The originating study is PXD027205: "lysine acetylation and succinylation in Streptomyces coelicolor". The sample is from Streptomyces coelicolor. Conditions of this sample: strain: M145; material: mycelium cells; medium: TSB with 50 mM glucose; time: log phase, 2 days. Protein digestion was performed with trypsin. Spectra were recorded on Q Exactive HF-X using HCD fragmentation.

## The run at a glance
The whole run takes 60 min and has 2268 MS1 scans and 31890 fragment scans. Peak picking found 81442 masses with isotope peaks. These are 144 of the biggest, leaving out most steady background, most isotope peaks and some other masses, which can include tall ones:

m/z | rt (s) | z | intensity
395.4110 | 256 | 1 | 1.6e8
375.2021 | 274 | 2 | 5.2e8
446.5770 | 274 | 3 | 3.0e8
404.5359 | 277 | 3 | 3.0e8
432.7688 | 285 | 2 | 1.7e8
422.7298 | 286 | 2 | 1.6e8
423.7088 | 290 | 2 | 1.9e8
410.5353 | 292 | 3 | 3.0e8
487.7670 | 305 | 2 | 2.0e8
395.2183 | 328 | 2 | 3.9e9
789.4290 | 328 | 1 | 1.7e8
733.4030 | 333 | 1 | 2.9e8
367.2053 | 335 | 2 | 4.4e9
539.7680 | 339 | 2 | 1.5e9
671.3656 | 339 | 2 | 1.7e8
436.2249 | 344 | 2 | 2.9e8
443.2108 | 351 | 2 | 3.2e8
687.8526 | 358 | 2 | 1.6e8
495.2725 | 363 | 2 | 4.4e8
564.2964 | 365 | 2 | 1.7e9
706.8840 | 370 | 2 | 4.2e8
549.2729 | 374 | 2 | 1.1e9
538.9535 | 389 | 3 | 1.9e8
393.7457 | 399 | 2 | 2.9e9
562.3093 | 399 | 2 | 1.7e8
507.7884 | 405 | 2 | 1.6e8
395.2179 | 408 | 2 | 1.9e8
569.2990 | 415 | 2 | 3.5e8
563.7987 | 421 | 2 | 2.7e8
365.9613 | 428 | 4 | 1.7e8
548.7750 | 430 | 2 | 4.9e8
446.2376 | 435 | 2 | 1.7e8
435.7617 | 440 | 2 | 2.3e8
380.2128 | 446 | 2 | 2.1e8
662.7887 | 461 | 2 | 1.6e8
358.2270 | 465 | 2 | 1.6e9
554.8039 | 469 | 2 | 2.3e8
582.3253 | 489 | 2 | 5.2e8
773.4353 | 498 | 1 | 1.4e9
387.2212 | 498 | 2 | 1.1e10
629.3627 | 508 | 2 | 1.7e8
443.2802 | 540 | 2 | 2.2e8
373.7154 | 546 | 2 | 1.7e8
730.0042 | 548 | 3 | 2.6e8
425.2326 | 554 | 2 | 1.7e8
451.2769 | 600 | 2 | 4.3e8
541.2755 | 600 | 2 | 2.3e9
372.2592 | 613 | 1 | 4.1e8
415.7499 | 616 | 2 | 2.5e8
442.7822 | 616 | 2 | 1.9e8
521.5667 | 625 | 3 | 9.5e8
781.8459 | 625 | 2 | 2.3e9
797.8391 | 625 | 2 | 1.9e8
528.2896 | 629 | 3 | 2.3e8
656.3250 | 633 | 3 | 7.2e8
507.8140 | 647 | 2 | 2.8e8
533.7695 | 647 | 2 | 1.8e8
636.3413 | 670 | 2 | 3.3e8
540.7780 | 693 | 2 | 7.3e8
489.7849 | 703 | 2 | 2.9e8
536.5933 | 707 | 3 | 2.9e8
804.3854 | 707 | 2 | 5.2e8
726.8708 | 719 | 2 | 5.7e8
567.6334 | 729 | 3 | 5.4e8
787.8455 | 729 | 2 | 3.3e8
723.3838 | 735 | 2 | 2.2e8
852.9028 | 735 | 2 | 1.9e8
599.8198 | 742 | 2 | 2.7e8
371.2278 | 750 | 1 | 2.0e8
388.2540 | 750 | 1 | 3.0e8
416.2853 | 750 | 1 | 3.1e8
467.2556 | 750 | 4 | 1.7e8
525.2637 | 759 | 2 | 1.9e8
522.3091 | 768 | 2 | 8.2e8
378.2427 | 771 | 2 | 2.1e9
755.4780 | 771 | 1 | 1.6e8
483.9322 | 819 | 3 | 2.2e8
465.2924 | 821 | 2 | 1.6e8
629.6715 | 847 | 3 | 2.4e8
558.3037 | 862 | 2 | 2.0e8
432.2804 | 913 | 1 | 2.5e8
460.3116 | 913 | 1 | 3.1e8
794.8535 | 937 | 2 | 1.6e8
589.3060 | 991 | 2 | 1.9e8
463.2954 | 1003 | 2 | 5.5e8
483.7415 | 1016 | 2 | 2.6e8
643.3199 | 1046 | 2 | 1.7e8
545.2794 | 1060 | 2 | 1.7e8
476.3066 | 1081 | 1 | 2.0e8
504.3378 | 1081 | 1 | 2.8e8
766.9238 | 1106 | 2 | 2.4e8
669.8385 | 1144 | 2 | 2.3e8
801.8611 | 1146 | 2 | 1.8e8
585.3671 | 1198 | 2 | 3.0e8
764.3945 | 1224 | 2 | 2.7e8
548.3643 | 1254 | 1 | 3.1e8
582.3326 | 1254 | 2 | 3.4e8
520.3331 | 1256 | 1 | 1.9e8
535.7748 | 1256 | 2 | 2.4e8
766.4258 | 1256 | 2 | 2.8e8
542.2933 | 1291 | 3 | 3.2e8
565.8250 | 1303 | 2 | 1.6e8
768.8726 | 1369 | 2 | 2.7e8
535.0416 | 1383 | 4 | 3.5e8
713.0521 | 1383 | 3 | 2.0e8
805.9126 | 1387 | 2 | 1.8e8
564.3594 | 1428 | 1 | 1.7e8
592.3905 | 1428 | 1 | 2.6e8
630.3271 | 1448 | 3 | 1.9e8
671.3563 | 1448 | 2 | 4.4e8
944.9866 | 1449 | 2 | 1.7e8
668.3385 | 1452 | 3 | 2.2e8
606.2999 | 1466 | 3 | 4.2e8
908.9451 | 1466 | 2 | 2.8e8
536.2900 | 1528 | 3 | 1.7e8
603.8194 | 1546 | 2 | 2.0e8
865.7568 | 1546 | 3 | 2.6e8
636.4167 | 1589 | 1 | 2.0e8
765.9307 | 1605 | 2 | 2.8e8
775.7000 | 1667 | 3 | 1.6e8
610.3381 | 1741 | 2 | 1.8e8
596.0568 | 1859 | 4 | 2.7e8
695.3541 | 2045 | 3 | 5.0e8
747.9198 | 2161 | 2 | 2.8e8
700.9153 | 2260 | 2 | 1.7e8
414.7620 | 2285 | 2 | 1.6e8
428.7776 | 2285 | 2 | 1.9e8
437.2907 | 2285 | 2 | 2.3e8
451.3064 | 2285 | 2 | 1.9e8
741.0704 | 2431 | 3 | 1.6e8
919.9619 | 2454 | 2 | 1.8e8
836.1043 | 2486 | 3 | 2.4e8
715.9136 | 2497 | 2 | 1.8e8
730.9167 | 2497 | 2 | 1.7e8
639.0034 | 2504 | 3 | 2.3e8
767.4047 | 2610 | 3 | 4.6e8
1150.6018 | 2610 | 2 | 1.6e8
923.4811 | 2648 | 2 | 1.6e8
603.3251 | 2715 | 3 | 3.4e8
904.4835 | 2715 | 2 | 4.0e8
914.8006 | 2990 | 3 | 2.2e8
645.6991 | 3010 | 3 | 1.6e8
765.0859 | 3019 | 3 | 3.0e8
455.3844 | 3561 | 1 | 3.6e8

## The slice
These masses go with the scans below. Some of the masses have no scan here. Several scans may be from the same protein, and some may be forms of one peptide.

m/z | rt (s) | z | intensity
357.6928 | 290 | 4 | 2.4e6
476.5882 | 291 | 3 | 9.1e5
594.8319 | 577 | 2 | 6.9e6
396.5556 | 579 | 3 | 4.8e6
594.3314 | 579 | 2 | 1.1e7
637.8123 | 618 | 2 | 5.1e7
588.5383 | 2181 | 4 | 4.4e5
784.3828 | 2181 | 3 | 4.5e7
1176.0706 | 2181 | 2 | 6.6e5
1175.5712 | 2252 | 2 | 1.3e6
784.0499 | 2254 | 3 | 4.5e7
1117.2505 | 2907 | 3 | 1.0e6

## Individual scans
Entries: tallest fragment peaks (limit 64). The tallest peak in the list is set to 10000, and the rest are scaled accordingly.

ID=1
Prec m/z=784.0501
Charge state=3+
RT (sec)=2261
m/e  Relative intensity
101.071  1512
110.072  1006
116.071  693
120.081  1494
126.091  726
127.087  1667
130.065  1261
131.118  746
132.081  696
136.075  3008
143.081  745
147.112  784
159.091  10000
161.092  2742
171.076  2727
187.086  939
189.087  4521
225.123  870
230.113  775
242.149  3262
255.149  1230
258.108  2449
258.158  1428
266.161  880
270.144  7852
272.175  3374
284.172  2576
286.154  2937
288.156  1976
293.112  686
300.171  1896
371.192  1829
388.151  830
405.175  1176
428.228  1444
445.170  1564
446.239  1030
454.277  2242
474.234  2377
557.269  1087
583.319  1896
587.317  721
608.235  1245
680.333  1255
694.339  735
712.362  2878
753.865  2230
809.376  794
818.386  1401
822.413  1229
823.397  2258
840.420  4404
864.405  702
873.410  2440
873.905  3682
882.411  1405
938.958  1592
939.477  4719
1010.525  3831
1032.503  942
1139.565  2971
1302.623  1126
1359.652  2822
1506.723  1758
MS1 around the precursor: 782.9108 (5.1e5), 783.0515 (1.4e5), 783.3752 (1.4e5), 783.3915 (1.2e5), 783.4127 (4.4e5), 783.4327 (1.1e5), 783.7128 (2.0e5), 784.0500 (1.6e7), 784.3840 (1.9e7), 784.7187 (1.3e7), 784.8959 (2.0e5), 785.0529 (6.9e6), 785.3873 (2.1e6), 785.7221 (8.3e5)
Sequence: TSVWLQEFGYEAVQEEK(ac)HK
Confidence: near certain
Protein: Secreted protein (SCO6276, Q93S13)
Peaks accounted for: immonium Q = 101.07; immonium H = 110.07; immonium F = 120.08; immonium K(ac)-NH3 = 126.09; immonium Y = 136.08; y(1) = 147.11; immonium W = 159.09; a(2) = 161.09; b(2)-H2O = 171.08; b(2) = 189.09; internal QE-CO = 230.11; internal LQ = 242.15; internal QE = 258.11; internal VW-CO = 258.16; y(2)-H2O = 266.16; b(3)-H2O = 270.14; internal WL-CO = 272.18; y(2) = 284.17; internal VW = 286.15; b(3) = 288.16; internal YE = 293.11; internal WL = 300.17; internal LQE = 371.19; internal QEF = 405.18; internal WLQ = 428.23; a(4) = 446.24; y(3) = 454.28; b(4) = 474.23; internal WLQE = 557.27; y(4) = 583.32; b(5) = 587.32; y(11)(2+) = 680.33; y(5) = 712.36; y(12)(2+) = 753.87; y(13)-H2O(2+) = 809.38; y(13)(2+) = 818.39; y(6)-H2O = 822.41; y(6)-NH3 = 823.40; y(6) = 840.42; y(14)-H2O(2+) = 873.41; y(14)-NH3(2+) = 873.91; y(14)(2+) = 882.41; y(15)(2+) = 938.96; y(8) = 1010.53; y(9) = 1139.57; y(10) = 1302.62; y(11) = 1359.65; y(12) = 1506.72

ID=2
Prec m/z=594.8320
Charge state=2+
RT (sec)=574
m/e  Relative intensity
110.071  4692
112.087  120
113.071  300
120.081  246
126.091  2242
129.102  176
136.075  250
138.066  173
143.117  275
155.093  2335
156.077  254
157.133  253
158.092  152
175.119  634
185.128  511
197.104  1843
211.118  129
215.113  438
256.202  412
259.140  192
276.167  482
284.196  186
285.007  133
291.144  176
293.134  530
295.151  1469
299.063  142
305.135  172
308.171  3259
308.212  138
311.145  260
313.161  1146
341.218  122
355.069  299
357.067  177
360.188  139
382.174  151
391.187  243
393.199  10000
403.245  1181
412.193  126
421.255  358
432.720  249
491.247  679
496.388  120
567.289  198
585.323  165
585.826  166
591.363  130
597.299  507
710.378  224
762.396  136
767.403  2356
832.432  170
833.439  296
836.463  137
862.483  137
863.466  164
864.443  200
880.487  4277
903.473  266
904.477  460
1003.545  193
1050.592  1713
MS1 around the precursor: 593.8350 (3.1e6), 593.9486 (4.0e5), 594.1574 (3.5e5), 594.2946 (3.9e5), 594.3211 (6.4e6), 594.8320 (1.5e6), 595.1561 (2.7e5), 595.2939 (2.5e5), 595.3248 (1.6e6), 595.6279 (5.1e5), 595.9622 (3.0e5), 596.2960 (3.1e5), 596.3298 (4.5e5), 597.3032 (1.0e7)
Sequence: HK(ac)IGLGYTTR picked at isotope +1
Confidence: near certain
Protein: Secreted protein (SCO6276, Q93S13)
Peaks accounted for: immonium H = 110.07; immonium R-NH3 = 112.09; immonium K(ac)-NH3 = 126.09; immonium Y = 136.08; immonium K(ac) = 143.12; y(1)-NH3 = 158.09; y(1) = 175.12; internal K(ac)I-CO = 256.20; y(2)-NH3 = 259.14; y(2) = 276.17; internal K(ac)I = 284.20; b(2)-NH3 = 291.14; b(2) = 308.17; internal K(ac)IG = 341.22; y(3)-NH3 = 360.19; b(3)-H2O = 403.25; b(3) = 421.26; precursor-H2O(2+) = 585.32; precursor-H2O(2+)+i = 585.83; b(5) = 591.36; y(5) = 597.30; y(6) = 710.38; y(7) = 767.40; y(8)-H2O = 862.48; y(8)-NH3 = 863.47; y(8) = 880.49; y(9) = 1050.59

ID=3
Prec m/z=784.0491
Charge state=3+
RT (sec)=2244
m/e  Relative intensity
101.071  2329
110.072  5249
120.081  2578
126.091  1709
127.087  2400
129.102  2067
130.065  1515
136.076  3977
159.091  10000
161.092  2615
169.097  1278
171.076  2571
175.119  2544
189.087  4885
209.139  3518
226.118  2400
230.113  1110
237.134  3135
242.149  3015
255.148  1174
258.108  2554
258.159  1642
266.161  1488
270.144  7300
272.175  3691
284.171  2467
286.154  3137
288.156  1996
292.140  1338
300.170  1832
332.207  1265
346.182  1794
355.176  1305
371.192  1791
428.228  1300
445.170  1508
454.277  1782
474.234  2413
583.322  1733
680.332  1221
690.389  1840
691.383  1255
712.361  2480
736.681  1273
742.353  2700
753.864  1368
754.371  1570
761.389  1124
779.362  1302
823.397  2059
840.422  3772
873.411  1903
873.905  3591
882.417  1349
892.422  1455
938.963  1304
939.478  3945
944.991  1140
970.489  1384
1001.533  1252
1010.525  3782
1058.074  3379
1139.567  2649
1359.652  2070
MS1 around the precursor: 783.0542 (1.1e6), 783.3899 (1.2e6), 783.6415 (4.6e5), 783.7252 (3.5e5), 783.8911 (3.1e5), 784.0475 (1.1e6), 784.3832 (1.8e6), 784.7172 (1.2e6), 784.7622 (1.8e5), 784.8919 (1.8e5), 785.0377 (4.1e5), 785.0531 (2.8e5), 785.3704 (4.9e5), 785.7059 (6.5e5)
The same precursor as scan 1 and at about the same time. Shared peaks include that scan's y(6), y(8), y(9), y(11), y(11)(2+), y(12)(2+), y(14)(2+) and y(15)(2+).
Sequence: TSVWLQEFGYEAVQEEK(ac)HK
Confidence: near certain
Protein: Secreted protein (SCO6276, Q93S13)
Peaks accounted for: immonium Q = 101.07; immonium H = 110.07; immonium F = 120.08; immonium K(ac)-NH3 = 126.09; y(1)-H2O = 129.10; immonium Y = 136.08; immonium W = 159.09; a(2) = 161.09; b(2)-H2O = 171.08; b(2) = 189.09; internal QE-CO = 230.11; internal LQ = 242.15; internal QE = 258.11; internal VW-CO = 258.16; y(2)-H2O = 266.16; b(3)-H2O = 270.14; internal WL-CO = 272.18; y(2) = 284.17; internal VW = 286.15; b(3) = 288.16; internal WL = 300.17; internal LQE = 371.19; internal WLQ = 428.23; y(3) = 454.28; b(4) = 474.23; y(4) = 583.32; y(11)(2+) = 680.33; y(5) = 712.36; y(12)(2+) = 753.86; y(12)(2+)+i = 754.37; y(6)-NH3 = 823.40; y(6) = 840.42; y(14)-H2O(2+) = 873.41; y(14)-NH3(2+) = 873.91; y(14)(2+) = 882.42; y(15)(2+) = 938.96; y(8) = 1010.53; y(9) = 1139.57; y(11) = 1359.65

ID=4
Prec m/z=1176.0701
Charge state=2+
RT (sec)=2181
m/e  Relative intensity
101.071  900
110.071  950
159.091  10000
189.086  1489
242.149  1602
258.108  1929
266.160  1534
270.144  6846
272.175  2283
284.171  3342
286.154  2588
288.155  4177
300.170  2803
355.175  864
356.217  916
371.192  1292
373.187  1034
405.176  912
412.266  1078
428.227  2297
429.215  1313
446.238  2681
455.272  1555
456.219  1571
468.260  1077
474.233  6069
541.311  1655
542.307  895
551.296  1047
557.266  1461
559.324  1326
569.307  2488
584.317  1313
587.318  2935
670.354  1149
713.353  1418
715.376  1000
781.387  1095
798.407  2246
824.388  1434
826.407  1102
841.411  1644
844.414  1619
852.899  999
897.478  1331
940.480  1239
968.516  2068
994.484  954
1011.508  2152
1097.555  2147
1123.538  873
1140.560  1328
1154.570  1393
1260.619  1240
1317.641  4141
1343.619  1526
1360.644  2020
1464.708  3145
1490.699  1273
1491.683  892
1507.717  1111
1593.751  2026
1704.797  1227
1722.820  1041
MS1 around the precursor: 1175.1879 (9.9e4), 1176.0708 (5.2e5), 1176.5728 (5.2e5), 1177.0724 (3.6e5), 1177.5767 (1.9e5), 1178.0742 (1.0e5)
Compared with scan 1, this peptide measures about 1.00 Da heavier. Shared peaks include that scan's b(2), b(3), b(4), b(5) and y(2). Shifted by that mass: that scan's y(3) to 455.27, y(4) to 584.32, y(5) to 713.35, y(6) to 841.41, y(8) to 1011.51.
Sequence: TSVWLQEFGYEAVQEEK(carb)HK
Confidence: toss-up
Protein: Secreted protein (SCO6276, Q93S13), if the peptide is right
Peaks accounted for: immonium Q = 101.07; immonium H = 110.07; immonium W = 159.09; b(2) = 189.09; internal LQ = 242.15; internal QE = 258.11; y(2)-H2O = 266.16; b(3)-H2O = 270.14; internal WL-CO = 272.18; y(2) = 284.17; internal VW = 286.15; b(3) = 288.16; internal WL = 300.17; internal SVW-H2O = 355.18; internal LQE = 371.19; internal SVW = 373.19; internal QEF = 405.18; internal WLQ = 428.23; a(4) = 446.24; y(3) = 455.27; b(4)-H2O = 456.22; b(4) = 474.23; internal WLQE = 557.27; a(5) = 559.32; b(5)-H2O = 569.31; y(4) = 584.32; b(5) = 587.32; y(5) = 713.35; b(6) = 715.38; y(6)-NH3 = 824.39; b(7)-H2O = 826.41; y(6) = 841.41; b(7) = 844.41; y(7) = 940.48; y(8)-NH3 = 994.48; y(8) = 1011.51; y(9)-NH3 = 1123.54; y(9) = 1140.56; y(11)-NH3 = 1343.62; y(11) = 1360.64; y(12)-NH3 = 1490.70; y(12) = 1507.72

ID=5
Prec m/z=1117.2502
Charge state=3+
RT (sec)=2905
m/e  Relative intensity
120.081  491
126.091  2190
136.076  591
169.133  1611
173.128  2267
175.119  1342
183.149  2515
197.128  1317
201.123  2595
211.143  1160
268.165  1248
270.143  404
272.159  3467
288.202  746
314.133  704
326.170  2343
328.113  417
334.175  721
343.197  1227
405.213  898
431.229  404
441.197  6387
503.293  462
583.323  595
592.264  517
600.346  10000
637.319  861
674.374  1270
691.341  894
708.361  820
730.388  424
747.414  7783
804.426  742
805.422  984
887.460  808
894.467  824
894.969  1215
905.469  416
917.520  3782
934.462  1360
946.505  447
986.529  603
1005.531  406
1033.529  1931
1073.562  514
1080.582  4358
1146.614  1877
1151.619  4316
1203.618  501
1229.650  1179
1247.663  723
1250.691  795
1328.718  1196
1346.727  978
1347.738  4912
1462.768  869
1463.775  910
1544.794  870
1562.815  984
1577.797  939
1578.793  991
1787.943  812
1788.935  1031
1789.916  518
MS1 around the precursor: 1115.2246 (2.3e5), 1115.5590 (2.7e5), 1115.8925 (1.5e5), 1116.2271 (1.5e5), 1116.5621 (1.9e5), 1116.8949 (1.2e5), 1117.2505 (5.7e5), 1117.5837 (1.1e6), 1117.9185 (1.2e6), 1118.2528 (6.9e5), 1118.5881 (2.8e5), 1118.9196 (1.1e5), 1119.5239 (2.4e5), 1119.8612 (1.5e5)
Sequence: SLAAPDIHEVLTVSEPIDDPVAYK(ac)FPTNLR
Confidence: near certain
Protein: Secreted protein (SCO6276, Q93S13)
Peaks accounted for: immonium F = 120.08; immonium K(ac)-NH3 = 126.09; immonium Y = 136.08; internal PV-CO = 169.13; a(2) = 173.13; y(1) = 175.12; internal PI-CO = 183.15; internal PV = 197.13; b(2) = 201.12; internal PI = 211.14; internal PVA = 268.17; b(3) = 272.16; y(2) = 288.20; internal SEP = 314.13; internal PDI = 326.17; internal DDP = 328.11; internal YK(ac) = 334.18; b(4) = 343.20; internal AYK(ac) = 405.21; internal PVAY = 431.23; internal PIDD = 441.20; y(4) = 503.29; y(5)-NH3 = 583.32; y(5) = 600.35; internal PIDDPV = 637.32; y(11)(2+) = 674.37; internal PDIHEV = 691.34; y(6)-NH3 = 730.39; y(6) = 747.41; b(8) = 805.42; y(15)(2+) = 894.47; y(15)(2+)+i = 894.97; y(7) = 917.52; b(9) = 934.46; a(10) = 1005.53; b(10) = 1033.53; y(8) = 1080.58; b(11) = 1146.61; y(9) = 1151.62; b(12)-H2O = 1229.65; b(12) = 1247.66; y(10) = 1250.69; b(13)-H2O = 1328.72; b(13) = 1346.73; y(11) = 1347.74; y(12) = 1462.77; y(12)+i = 1463.78; b(15)-H2O = 1544.79; b(15) = 1562.82; y(13) = 1577.80; y(13)+i = 1578.79; y(15) = 1787.94; y(15)+i = 1788.94

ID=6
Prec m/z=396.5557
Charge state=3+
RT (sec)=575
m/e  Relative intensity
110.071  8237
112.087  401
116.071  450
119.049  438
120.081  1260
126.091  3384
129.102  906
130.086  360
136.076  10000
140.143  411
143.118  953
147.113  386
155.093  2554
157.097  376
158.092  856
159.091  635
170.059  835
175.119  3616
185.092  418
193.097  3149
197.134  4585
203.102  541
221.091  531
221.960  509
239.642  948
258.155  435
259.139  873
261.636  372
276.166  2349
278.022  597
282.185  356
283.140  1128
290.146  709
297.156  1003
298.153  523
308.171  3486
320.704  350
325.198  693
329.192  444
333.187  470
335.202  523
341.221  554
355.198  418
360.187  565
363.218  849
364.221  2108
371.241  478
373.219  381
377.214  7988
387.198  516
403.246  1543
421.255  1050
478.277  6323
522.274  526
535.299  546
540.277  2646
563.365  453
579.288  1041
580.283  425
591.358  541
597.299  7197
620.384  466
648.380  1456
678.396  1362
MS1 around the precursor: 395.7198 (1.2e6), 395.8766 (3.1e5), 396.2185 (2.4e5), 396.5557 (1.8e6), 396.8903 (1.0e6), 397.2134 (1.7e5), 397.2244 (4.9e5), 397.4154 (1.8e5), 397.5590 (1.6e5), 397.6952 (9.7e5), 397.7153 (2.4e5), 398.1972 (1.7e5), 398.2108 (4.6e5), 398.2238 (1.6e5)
Sequence: HK(ac)IGLGYTTR
Confidence: near certain
Protein: Secreted protein (SCO6276, Q93S13)
Peaks accounted for: immonium H = 110.07; immonium R-NH3 = 112.09; immonium K(ac)-NH3 = 126.09; immonium Y = 136.08; immonium K(ac) = 143.12; y(1)-NH3 = 158.09; y(1) = 175.12; internal TT-H2O = 185.09; internal GY-CO = 193.10; internal TT = 203.10; internal GY = 221.09; b(4)(2+) = 239.64; y(2)-H2O = 258.16; y(2)-NH3 = 259.14; y(4)-H2O(2+) = 261.64; y(2) = 276.17; y(5)-H2O(2+) = 290.15; b(2) = 308.17; y(3)-NH3 = 360.19; y(3) = 377.21; b(3)-H2O = 403.25; b(3) = 421.26; b(4) = 478.28; y(4) = 540.28; a(5) = 563.37; y(5)-H2O = 579.29; b(5) = 591.36; y(5) = 597.30; a(6) = 620.38; b(6) = 648.38

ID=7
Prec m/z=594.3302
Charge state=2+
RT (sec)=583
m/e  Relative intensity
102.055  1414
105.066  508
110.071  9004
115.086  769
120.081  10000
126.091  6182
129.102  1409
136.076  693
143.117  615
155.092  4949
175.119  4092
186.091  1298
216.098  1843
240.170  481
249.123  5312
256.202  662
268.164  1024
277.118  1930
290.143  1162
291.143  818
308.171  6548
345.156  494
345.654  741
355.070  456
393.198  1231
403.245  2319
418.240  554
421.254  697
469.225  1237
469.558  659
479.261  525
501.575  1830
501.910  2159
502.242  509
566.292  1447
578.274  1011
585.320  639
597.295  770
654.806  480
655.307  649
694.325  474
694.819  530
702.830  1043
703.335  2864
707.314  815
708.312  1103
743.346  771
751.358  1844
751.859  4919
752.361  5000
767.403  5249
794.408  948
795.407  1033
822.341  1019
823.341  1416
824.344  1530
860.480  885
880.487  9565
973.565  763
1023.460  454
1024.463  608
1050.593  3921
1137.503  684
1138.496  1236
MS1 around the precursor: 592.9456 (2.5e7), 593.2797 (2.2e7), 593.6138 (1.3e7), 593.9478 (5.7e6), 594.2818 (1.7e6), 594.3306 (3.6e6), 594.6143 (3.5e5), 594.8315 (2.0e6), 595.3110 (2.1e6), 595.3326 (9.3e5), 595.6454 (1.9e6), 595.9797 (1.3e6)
The same neutral mass as scan 6, at another charge and at about the same time. The peaks in common include scan 6's b(2), b(3), y(1) and y(5).
Sequence: HK(ac)IGLGYTTR
Confidence: near certain
Protein: Secreted protein (SCO6276, Q93S13)
Peaks accounted for: immonium H = 110.07; immonium K(ac)-NH3 = 126.09; immonium Y = 136.08; immonium K(ac) = 143.12; y(1) = 175.12; b(2)-NH3 = 291.14; b(2) = 308.17; b(3)-H2O = 403.25; b(3) = 421.25; precursor-H2O(2+) = 585.32; y(5) = 597.30; y(7) = 767.40; y(8) = 880.49; y(9) = 1050.59

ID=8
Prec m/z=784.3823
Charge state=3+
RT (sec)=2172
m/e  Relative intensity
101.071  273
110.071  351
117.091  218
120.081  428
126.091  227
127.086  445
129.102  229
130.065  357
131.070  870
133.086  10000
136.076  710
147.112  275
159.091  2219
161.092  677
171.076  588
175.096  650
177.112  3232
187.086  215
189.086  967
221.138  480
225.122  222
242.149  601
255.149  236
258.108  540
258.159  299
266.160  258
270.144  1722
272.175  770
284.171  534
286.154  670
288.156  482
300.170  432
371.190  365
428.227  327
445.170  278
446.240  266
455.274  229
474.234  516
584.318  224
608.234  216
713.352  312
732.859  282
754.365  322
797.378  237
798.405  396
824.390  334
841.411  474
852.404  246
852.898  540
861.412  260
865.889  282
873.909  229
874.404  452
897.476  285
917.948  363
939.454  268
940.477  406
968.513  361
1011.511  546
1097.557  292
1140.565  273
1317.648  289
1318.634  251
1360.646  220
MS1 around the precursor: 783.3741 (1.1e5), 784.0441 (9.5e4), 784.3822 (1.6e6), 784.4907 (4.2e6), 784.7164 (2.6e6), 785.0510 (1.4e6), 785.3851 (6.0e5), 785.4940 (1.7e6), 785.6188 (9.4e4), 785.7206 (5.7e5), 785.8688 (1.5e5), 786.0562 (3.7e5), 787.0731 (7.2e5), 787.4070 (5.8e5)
Against scan 1, the neutral mass is about 1.00 Da heavier. Shared peaks include scan 1's b(2), b(3), b(4), y(1) and y(2). Moved by the same mass: scan 1's y(3) to 455.27, y(4) to 584.32, y(5) to 713.35, y(6) to 841.41, y(8) to 1011.51.
Sequence: TSVWLQEFGYEAVQEEK(carb)HK
Confidence: very likely
Protein: Secreted protein (SCO6276, Q93S13)
Peaks accounted for: immonium Q = 101.07; immonium H = 110.07; immonium F = 120.08; y(1)-H2O = 129.10; immonium Y = 136.08; y(1) = 147.11; immonium W = 159.09; a(2) = 161.09; b(2)-H2O = 171.08; b(2) = 189.09; y(2)-H2O = 266.16; b(3)-H2O = 270.14; y(2) = 284.17; b(3) = 288.16; internal LQE = 371.19; internal WLQ = 428.23; a(4) = 446.24; y(3) = 455.27; b(4) = 474.23; y(4) = 584.32; y(5) = 713.35; y(12)(2+) = 754.37; y(6)-NH3 = 824.39; y(6) = 841.41; y(14)-H2O(2+) = 873.91; y(14)-NH3(2+) = 874.40; y(15)(2+) = 939.45; y(7) = 940.48; y(8) = 1011.51; y(9) = 1140.57; y(11) = 1360.65

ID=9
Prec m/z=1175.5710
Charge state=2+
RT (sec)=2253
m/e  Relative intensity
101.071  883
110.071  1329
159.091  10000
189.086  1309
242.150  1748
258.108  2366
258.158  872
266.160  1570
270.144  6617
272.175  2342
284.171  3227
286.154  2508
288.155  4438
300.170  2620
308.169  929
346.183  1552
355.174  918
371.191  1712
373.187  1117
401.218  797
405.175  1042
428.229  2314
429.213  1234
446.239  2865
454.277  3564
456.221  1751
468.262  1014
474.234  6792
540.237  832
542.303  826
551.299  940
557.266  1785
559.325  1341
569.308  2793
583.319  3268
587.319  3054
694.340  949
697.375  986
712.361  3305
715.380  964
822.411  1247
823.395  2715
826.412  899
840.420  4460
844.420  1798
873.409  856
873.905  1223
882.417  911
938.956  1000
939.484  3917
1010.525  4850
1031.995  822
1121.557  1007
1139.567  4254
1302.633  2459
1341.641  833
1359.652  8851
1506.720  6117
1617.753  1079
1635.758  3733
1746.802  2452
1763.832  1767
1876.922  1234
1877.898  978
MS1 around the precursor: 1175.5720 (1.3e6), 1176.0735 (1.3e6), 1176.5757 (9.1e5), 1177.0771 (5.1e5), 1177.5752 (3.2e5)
Same neutral mass as scan 1, in a different charge state and at about the same time. Shared peaks include that scan's y(6), y(8), y(9), y(10), y(11), y(12), y(14)(2+) and y(15)(2+).
Sequence: TSVWLQEFGYEAVQEEK(ac)HK
Confidence: near certain
Protein: Secreted protein (SCO6276, Q93S13)
Peaks accounted for: immonium Q = 101.07; immonium H = 110.07; immonium W = 159.09; b(2) = 189.09; internal LQ = 242.15; internal QE = 258.11; internal VW-CO = 258.16; y(2)-H2O = 266.16; b(3)-H2O = 270.14; internal WL-CO = 272.18; y(2) = 284.17; internal VW = 286.15; b(3) = 288.16; internal WL = 300.17; internal K(ac)H = 308.17; internal SVW-H2O = 355.17; internal LQE = 371.19; internal SVW = 373.19; internal QEF = 405.18; internal WLQ = 428.23; a(4) = 446.24; y(3) = 454.28; b(4)-H2O = 456.22; b(4) = 474.23; a(5) = 559.33; b(5)-H2O = 569.31; y(4) = 583.32; b(5) = 587.32; y(5) = 712.36; b(6) = 715.38; y(6)-H2O = 822.41; y(6)-NH3 = 823.40; b(7)-H2O = 826.41; y(6) = 840.42; b(7) = 844.42; y(14)-H2O(2+) = 873.41; y(14)-NH3(2+) = 873.91; y(14)(2+) = 882.42; y(15)(2+) = 938.96; y(7) = 939.48; y(8) = 1010.53; y(16)(2+) = 1032.00; y(9)-H2O = 1121.56; y(9) = 1139.57; y(10) = 1302.63; y(11)-H2O = 1341.64; y(11) = 1359.65; y(12) = 1506.72; y(13)-H2O = 1617.75; y(13) = 1635.76; y(14)-NH3 = 1746.80; y(14) = 1763.83

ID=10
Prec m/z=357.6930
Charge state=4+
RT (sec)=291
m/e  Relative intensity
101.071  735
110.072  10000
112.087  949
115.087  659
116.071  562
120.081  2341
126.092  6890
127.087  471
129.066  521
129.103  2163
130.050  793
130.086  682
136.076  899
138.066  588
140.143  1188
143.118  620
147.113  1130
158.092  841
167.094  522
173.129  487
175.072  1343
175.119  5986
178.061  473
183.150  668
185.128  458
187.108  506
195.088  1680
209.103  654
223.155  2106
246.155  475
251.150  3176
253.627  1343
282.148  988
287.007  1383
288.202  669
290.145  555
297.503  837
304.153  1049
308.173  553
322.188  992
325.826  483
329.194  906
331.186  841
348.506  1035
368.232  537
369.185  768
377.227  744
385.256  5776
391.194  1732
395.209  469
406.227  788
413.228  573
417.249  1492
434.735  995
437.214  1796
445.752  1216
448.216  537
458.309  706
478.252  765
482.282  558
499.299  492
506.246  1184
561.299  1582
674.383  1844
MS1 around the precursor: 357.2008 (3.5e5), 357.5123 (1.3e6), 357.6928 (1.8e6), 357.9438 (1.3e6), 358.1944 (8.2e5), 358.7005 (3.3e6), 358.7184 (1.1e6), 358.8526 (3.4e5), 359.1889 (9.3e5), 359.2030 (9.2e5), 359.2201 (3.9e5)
Sequence: HLADTHRPDPLR
Confidence: near certain
Protein: Secreted protein (SCO6276, Q93S13)
Peaks accounted for: immonium H = 110.07; immonium R-NH3 = 112.09; y(1)-NH3 = 158.09; y(1) = 175.12; internal LA = 185.13; a(2) = 223.16; b(2) = 251.15; y(2) = 288.20; y(7)(3+) = 297.50; b(3) = 322.19; y(8)(3+) = 331.19; b(9)(3+) = 348.51; y(3)-NH3 = 368.23; internal RPD = 369.19; y(3) = 385.26; b(4) = 437.21; y(7)(2+) = 445.75; internal HRPD = 506.25

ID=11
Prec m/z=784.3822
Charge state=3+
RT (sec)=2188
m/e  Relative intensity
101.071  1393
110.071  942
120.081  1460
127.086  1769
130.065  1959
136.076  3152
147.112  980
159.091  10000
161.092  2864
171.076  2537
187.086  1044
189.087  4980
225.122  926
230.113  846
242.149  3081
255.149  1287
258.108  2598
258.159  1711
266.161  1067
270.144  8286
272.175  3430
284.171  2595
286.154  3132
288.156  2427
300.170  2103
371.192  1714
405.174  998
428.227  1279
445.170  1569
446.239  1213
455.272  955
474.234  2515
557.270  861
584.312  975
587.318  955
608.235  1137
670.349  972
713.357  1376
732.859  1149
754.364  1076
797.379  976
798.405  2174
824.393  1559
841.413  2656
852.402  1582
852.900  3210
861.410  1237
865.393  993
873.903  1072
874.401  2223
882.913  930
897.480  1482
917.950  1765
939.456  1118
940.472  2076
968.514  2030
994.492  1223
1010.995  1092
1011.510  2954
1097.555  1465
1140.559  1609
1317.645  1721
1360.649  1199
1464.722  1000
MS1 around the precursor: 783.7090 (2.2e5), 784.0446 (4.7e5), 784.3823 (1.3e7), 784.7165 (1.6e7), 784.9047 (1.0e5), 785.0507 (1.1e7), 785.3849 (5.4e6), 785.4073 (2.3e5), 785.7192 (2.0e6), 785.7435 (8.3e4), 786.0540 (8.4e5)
Same precursor as scan 8 and at about the same time. The peaks in common include scan 8's y(4), y(5), y(6), y(8), y(9), y(11), y(12)(2+) and y(15)(2+).
Sequence: TSVWLQEFGYEAVQEEK(carb)HK
Confidence: very likely
Protein: Secreted protein (SCO6276, Q93S13)
Peaks accounted for: immonium Q = 101.07; immonium H = 110.07; immonium F = 120.08; immonium Y = 136.08; y(1) = 147.11; immonium W = 159.09; a(2) = 161.09; b(2)-H2O = 171.08; b(2) = 189.09; internal QE-CO = 230.11; internal LQ = 242.15; internal QE = 258.11; internal VW-CO = 258.16; y(2)-H2O = 266.16; b(3)-H2O = 270.14; internal WL-CO = 272.18; y(2) = 284.17; internal VW = 286.15; b(3) = 288.16; internal WL = 300.17; internal LQE = 371.19; internal QEF = 405.17; internal WLQ = 428.23; a(4) = 446.24; y(3) = 455.27; b(4) = 474.23; internal WLQE = 557.27; y(4) = 584.31; b(5) = 587.32; y(5) = 713.36; y(12)(2+) = 754.36; y(6)-NH3 = 824.39; y(6) = 841.41; y(14)-H2O(2+) = 873.90; y(14)-NH3(2+) = 874.40; y(14)(2+) = 882.91; y(15)(2+) = 939.46; y(8)-NH3 = 994.49; y(8) = 1011.51; y(9) = 1140.56; y(11) = 1360.65

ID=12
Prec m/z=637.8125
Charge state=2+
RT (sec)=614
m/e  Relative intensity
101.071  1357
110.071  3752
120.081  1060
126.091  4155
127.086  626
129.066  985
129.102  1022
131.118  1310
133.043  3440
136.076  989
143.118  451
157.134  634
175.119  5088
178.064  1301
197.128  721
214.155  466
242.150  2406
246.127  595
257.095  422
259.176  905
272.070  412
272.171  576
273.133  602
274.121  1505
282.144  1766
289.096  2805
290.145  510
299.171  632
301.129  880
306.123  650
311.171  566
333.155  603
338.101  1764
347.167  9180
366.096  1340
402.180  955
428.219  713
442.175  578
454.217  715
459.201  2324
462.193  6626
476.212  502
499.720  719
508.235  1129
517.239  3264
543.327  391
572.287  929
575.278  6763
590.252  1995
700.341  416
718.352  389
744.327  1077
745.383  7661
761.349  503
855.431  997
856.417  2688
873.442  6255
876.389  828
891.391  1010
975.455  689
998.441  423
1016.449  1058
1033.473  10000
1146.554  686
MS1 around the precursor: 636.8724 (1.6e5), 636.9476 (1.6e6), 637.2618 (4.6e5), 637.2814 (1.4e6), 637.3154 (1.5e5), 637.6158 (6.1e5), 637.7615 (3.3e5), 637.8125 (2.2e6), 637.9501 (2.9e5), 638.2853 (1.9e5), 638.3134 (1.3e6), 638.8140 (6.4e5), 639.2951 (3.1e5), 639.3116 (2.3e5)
Sequence: GAIC(cam)QK(ac)IDGDR
Confidence: near certain
Protein: Secreted protein (SCO6276, Q93S13)
Peaks accounted for: a(2) = 101.07; immonium K(ac)-NH3 = 126.09; b(2) = 129.07; immonium C(cam) = 133.04; immonium K(ac) = 143.12; y(1) = 175.12; a(3) = 214.16; b(3) = 242.15; internal IC(cam)-CO = 246.13; internal IC(cam) = 274.12; internal C(cam)Q = 289.10; y(2) = 290.15; internal QK(ac) = 299.17; y(3) = 347.17; b(4) = 402.18; y(7)-H2O(2+) = 428.22; internal C(cam)QK(ac) = 459.20; y(4) = 462.19; y(8)-H2O(2+) = 508.24; y(8)(2+) = 517.24; internal IC(cam)QK(ac) = 572.29; y(5) = 575.28; b(6) = 700.34; y(6) = 745.38; y(7)-H2O = 855.43; y(7)-NH3 = 856.42; y(7) = 873.44; y(8)-NH3 = 1016.45; y(8) = 1033.47; y(9) = 1146.55

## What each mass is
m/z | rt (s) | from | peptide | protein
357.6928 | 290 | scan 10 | HLADTHRPDPLR | Secreted protein (Q93S13)
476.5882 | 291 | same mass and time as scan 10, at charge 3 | HLADTHRPDPLR | Secreted protein (Q93S13)
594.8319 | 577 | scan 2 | HK(ac)IGLGYTTR picked at isotope +1 | Secreted protein (Q93S13)
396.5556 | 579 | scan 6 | HK(ac)IGLGYTTR | Secreted protein (Q93S13)
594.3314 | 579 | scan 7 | HK(ac)IGLGYTTR | Secreted protein (Q93S13)
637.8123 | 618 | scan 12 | GAIC(cam)QK(ac)IDGDR | Secreted protein (Q93S13)
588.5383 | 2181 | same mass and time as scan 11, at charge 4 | TSVWLQEFGYEAVQEEK(carb)HK | Secreted protein (Q93S13)
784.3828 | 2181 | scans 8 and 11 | TSVWLQEFGYEAVQEEK(carb)HK | Secreted protein (Q93S13)
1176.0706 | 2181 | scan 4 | TSVWLQEFGYEAVQEEK(carb)HK (uncertain) | Secreted protein (Q93S13), if the peptide is right
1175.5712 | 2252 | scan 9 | TSVWLQEFGYEAVQEEK(ac)HK | Secreted protein (Q93S13)
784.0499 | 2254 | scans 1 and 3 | TSVWLQEFGYEAVQEEK(ac)HK | Secreted protein (Q93S13)
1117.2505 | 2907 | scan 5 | SLAAPDIHEVLTVSEPIDDPVAYK(ac)FPTNLR | Secreted protein (Q93S13)

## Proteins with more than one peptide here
- Scans 1, 2, 3, 5, 6, 7, 8, 9, 10, 11 and 12: 5 peptides of Secreted protein (SCO6276, Q93S13). These scans cover residues 182-208, 234-244, 270-299 and 343-354 of its 440 residues. Scan 4 may belong here too.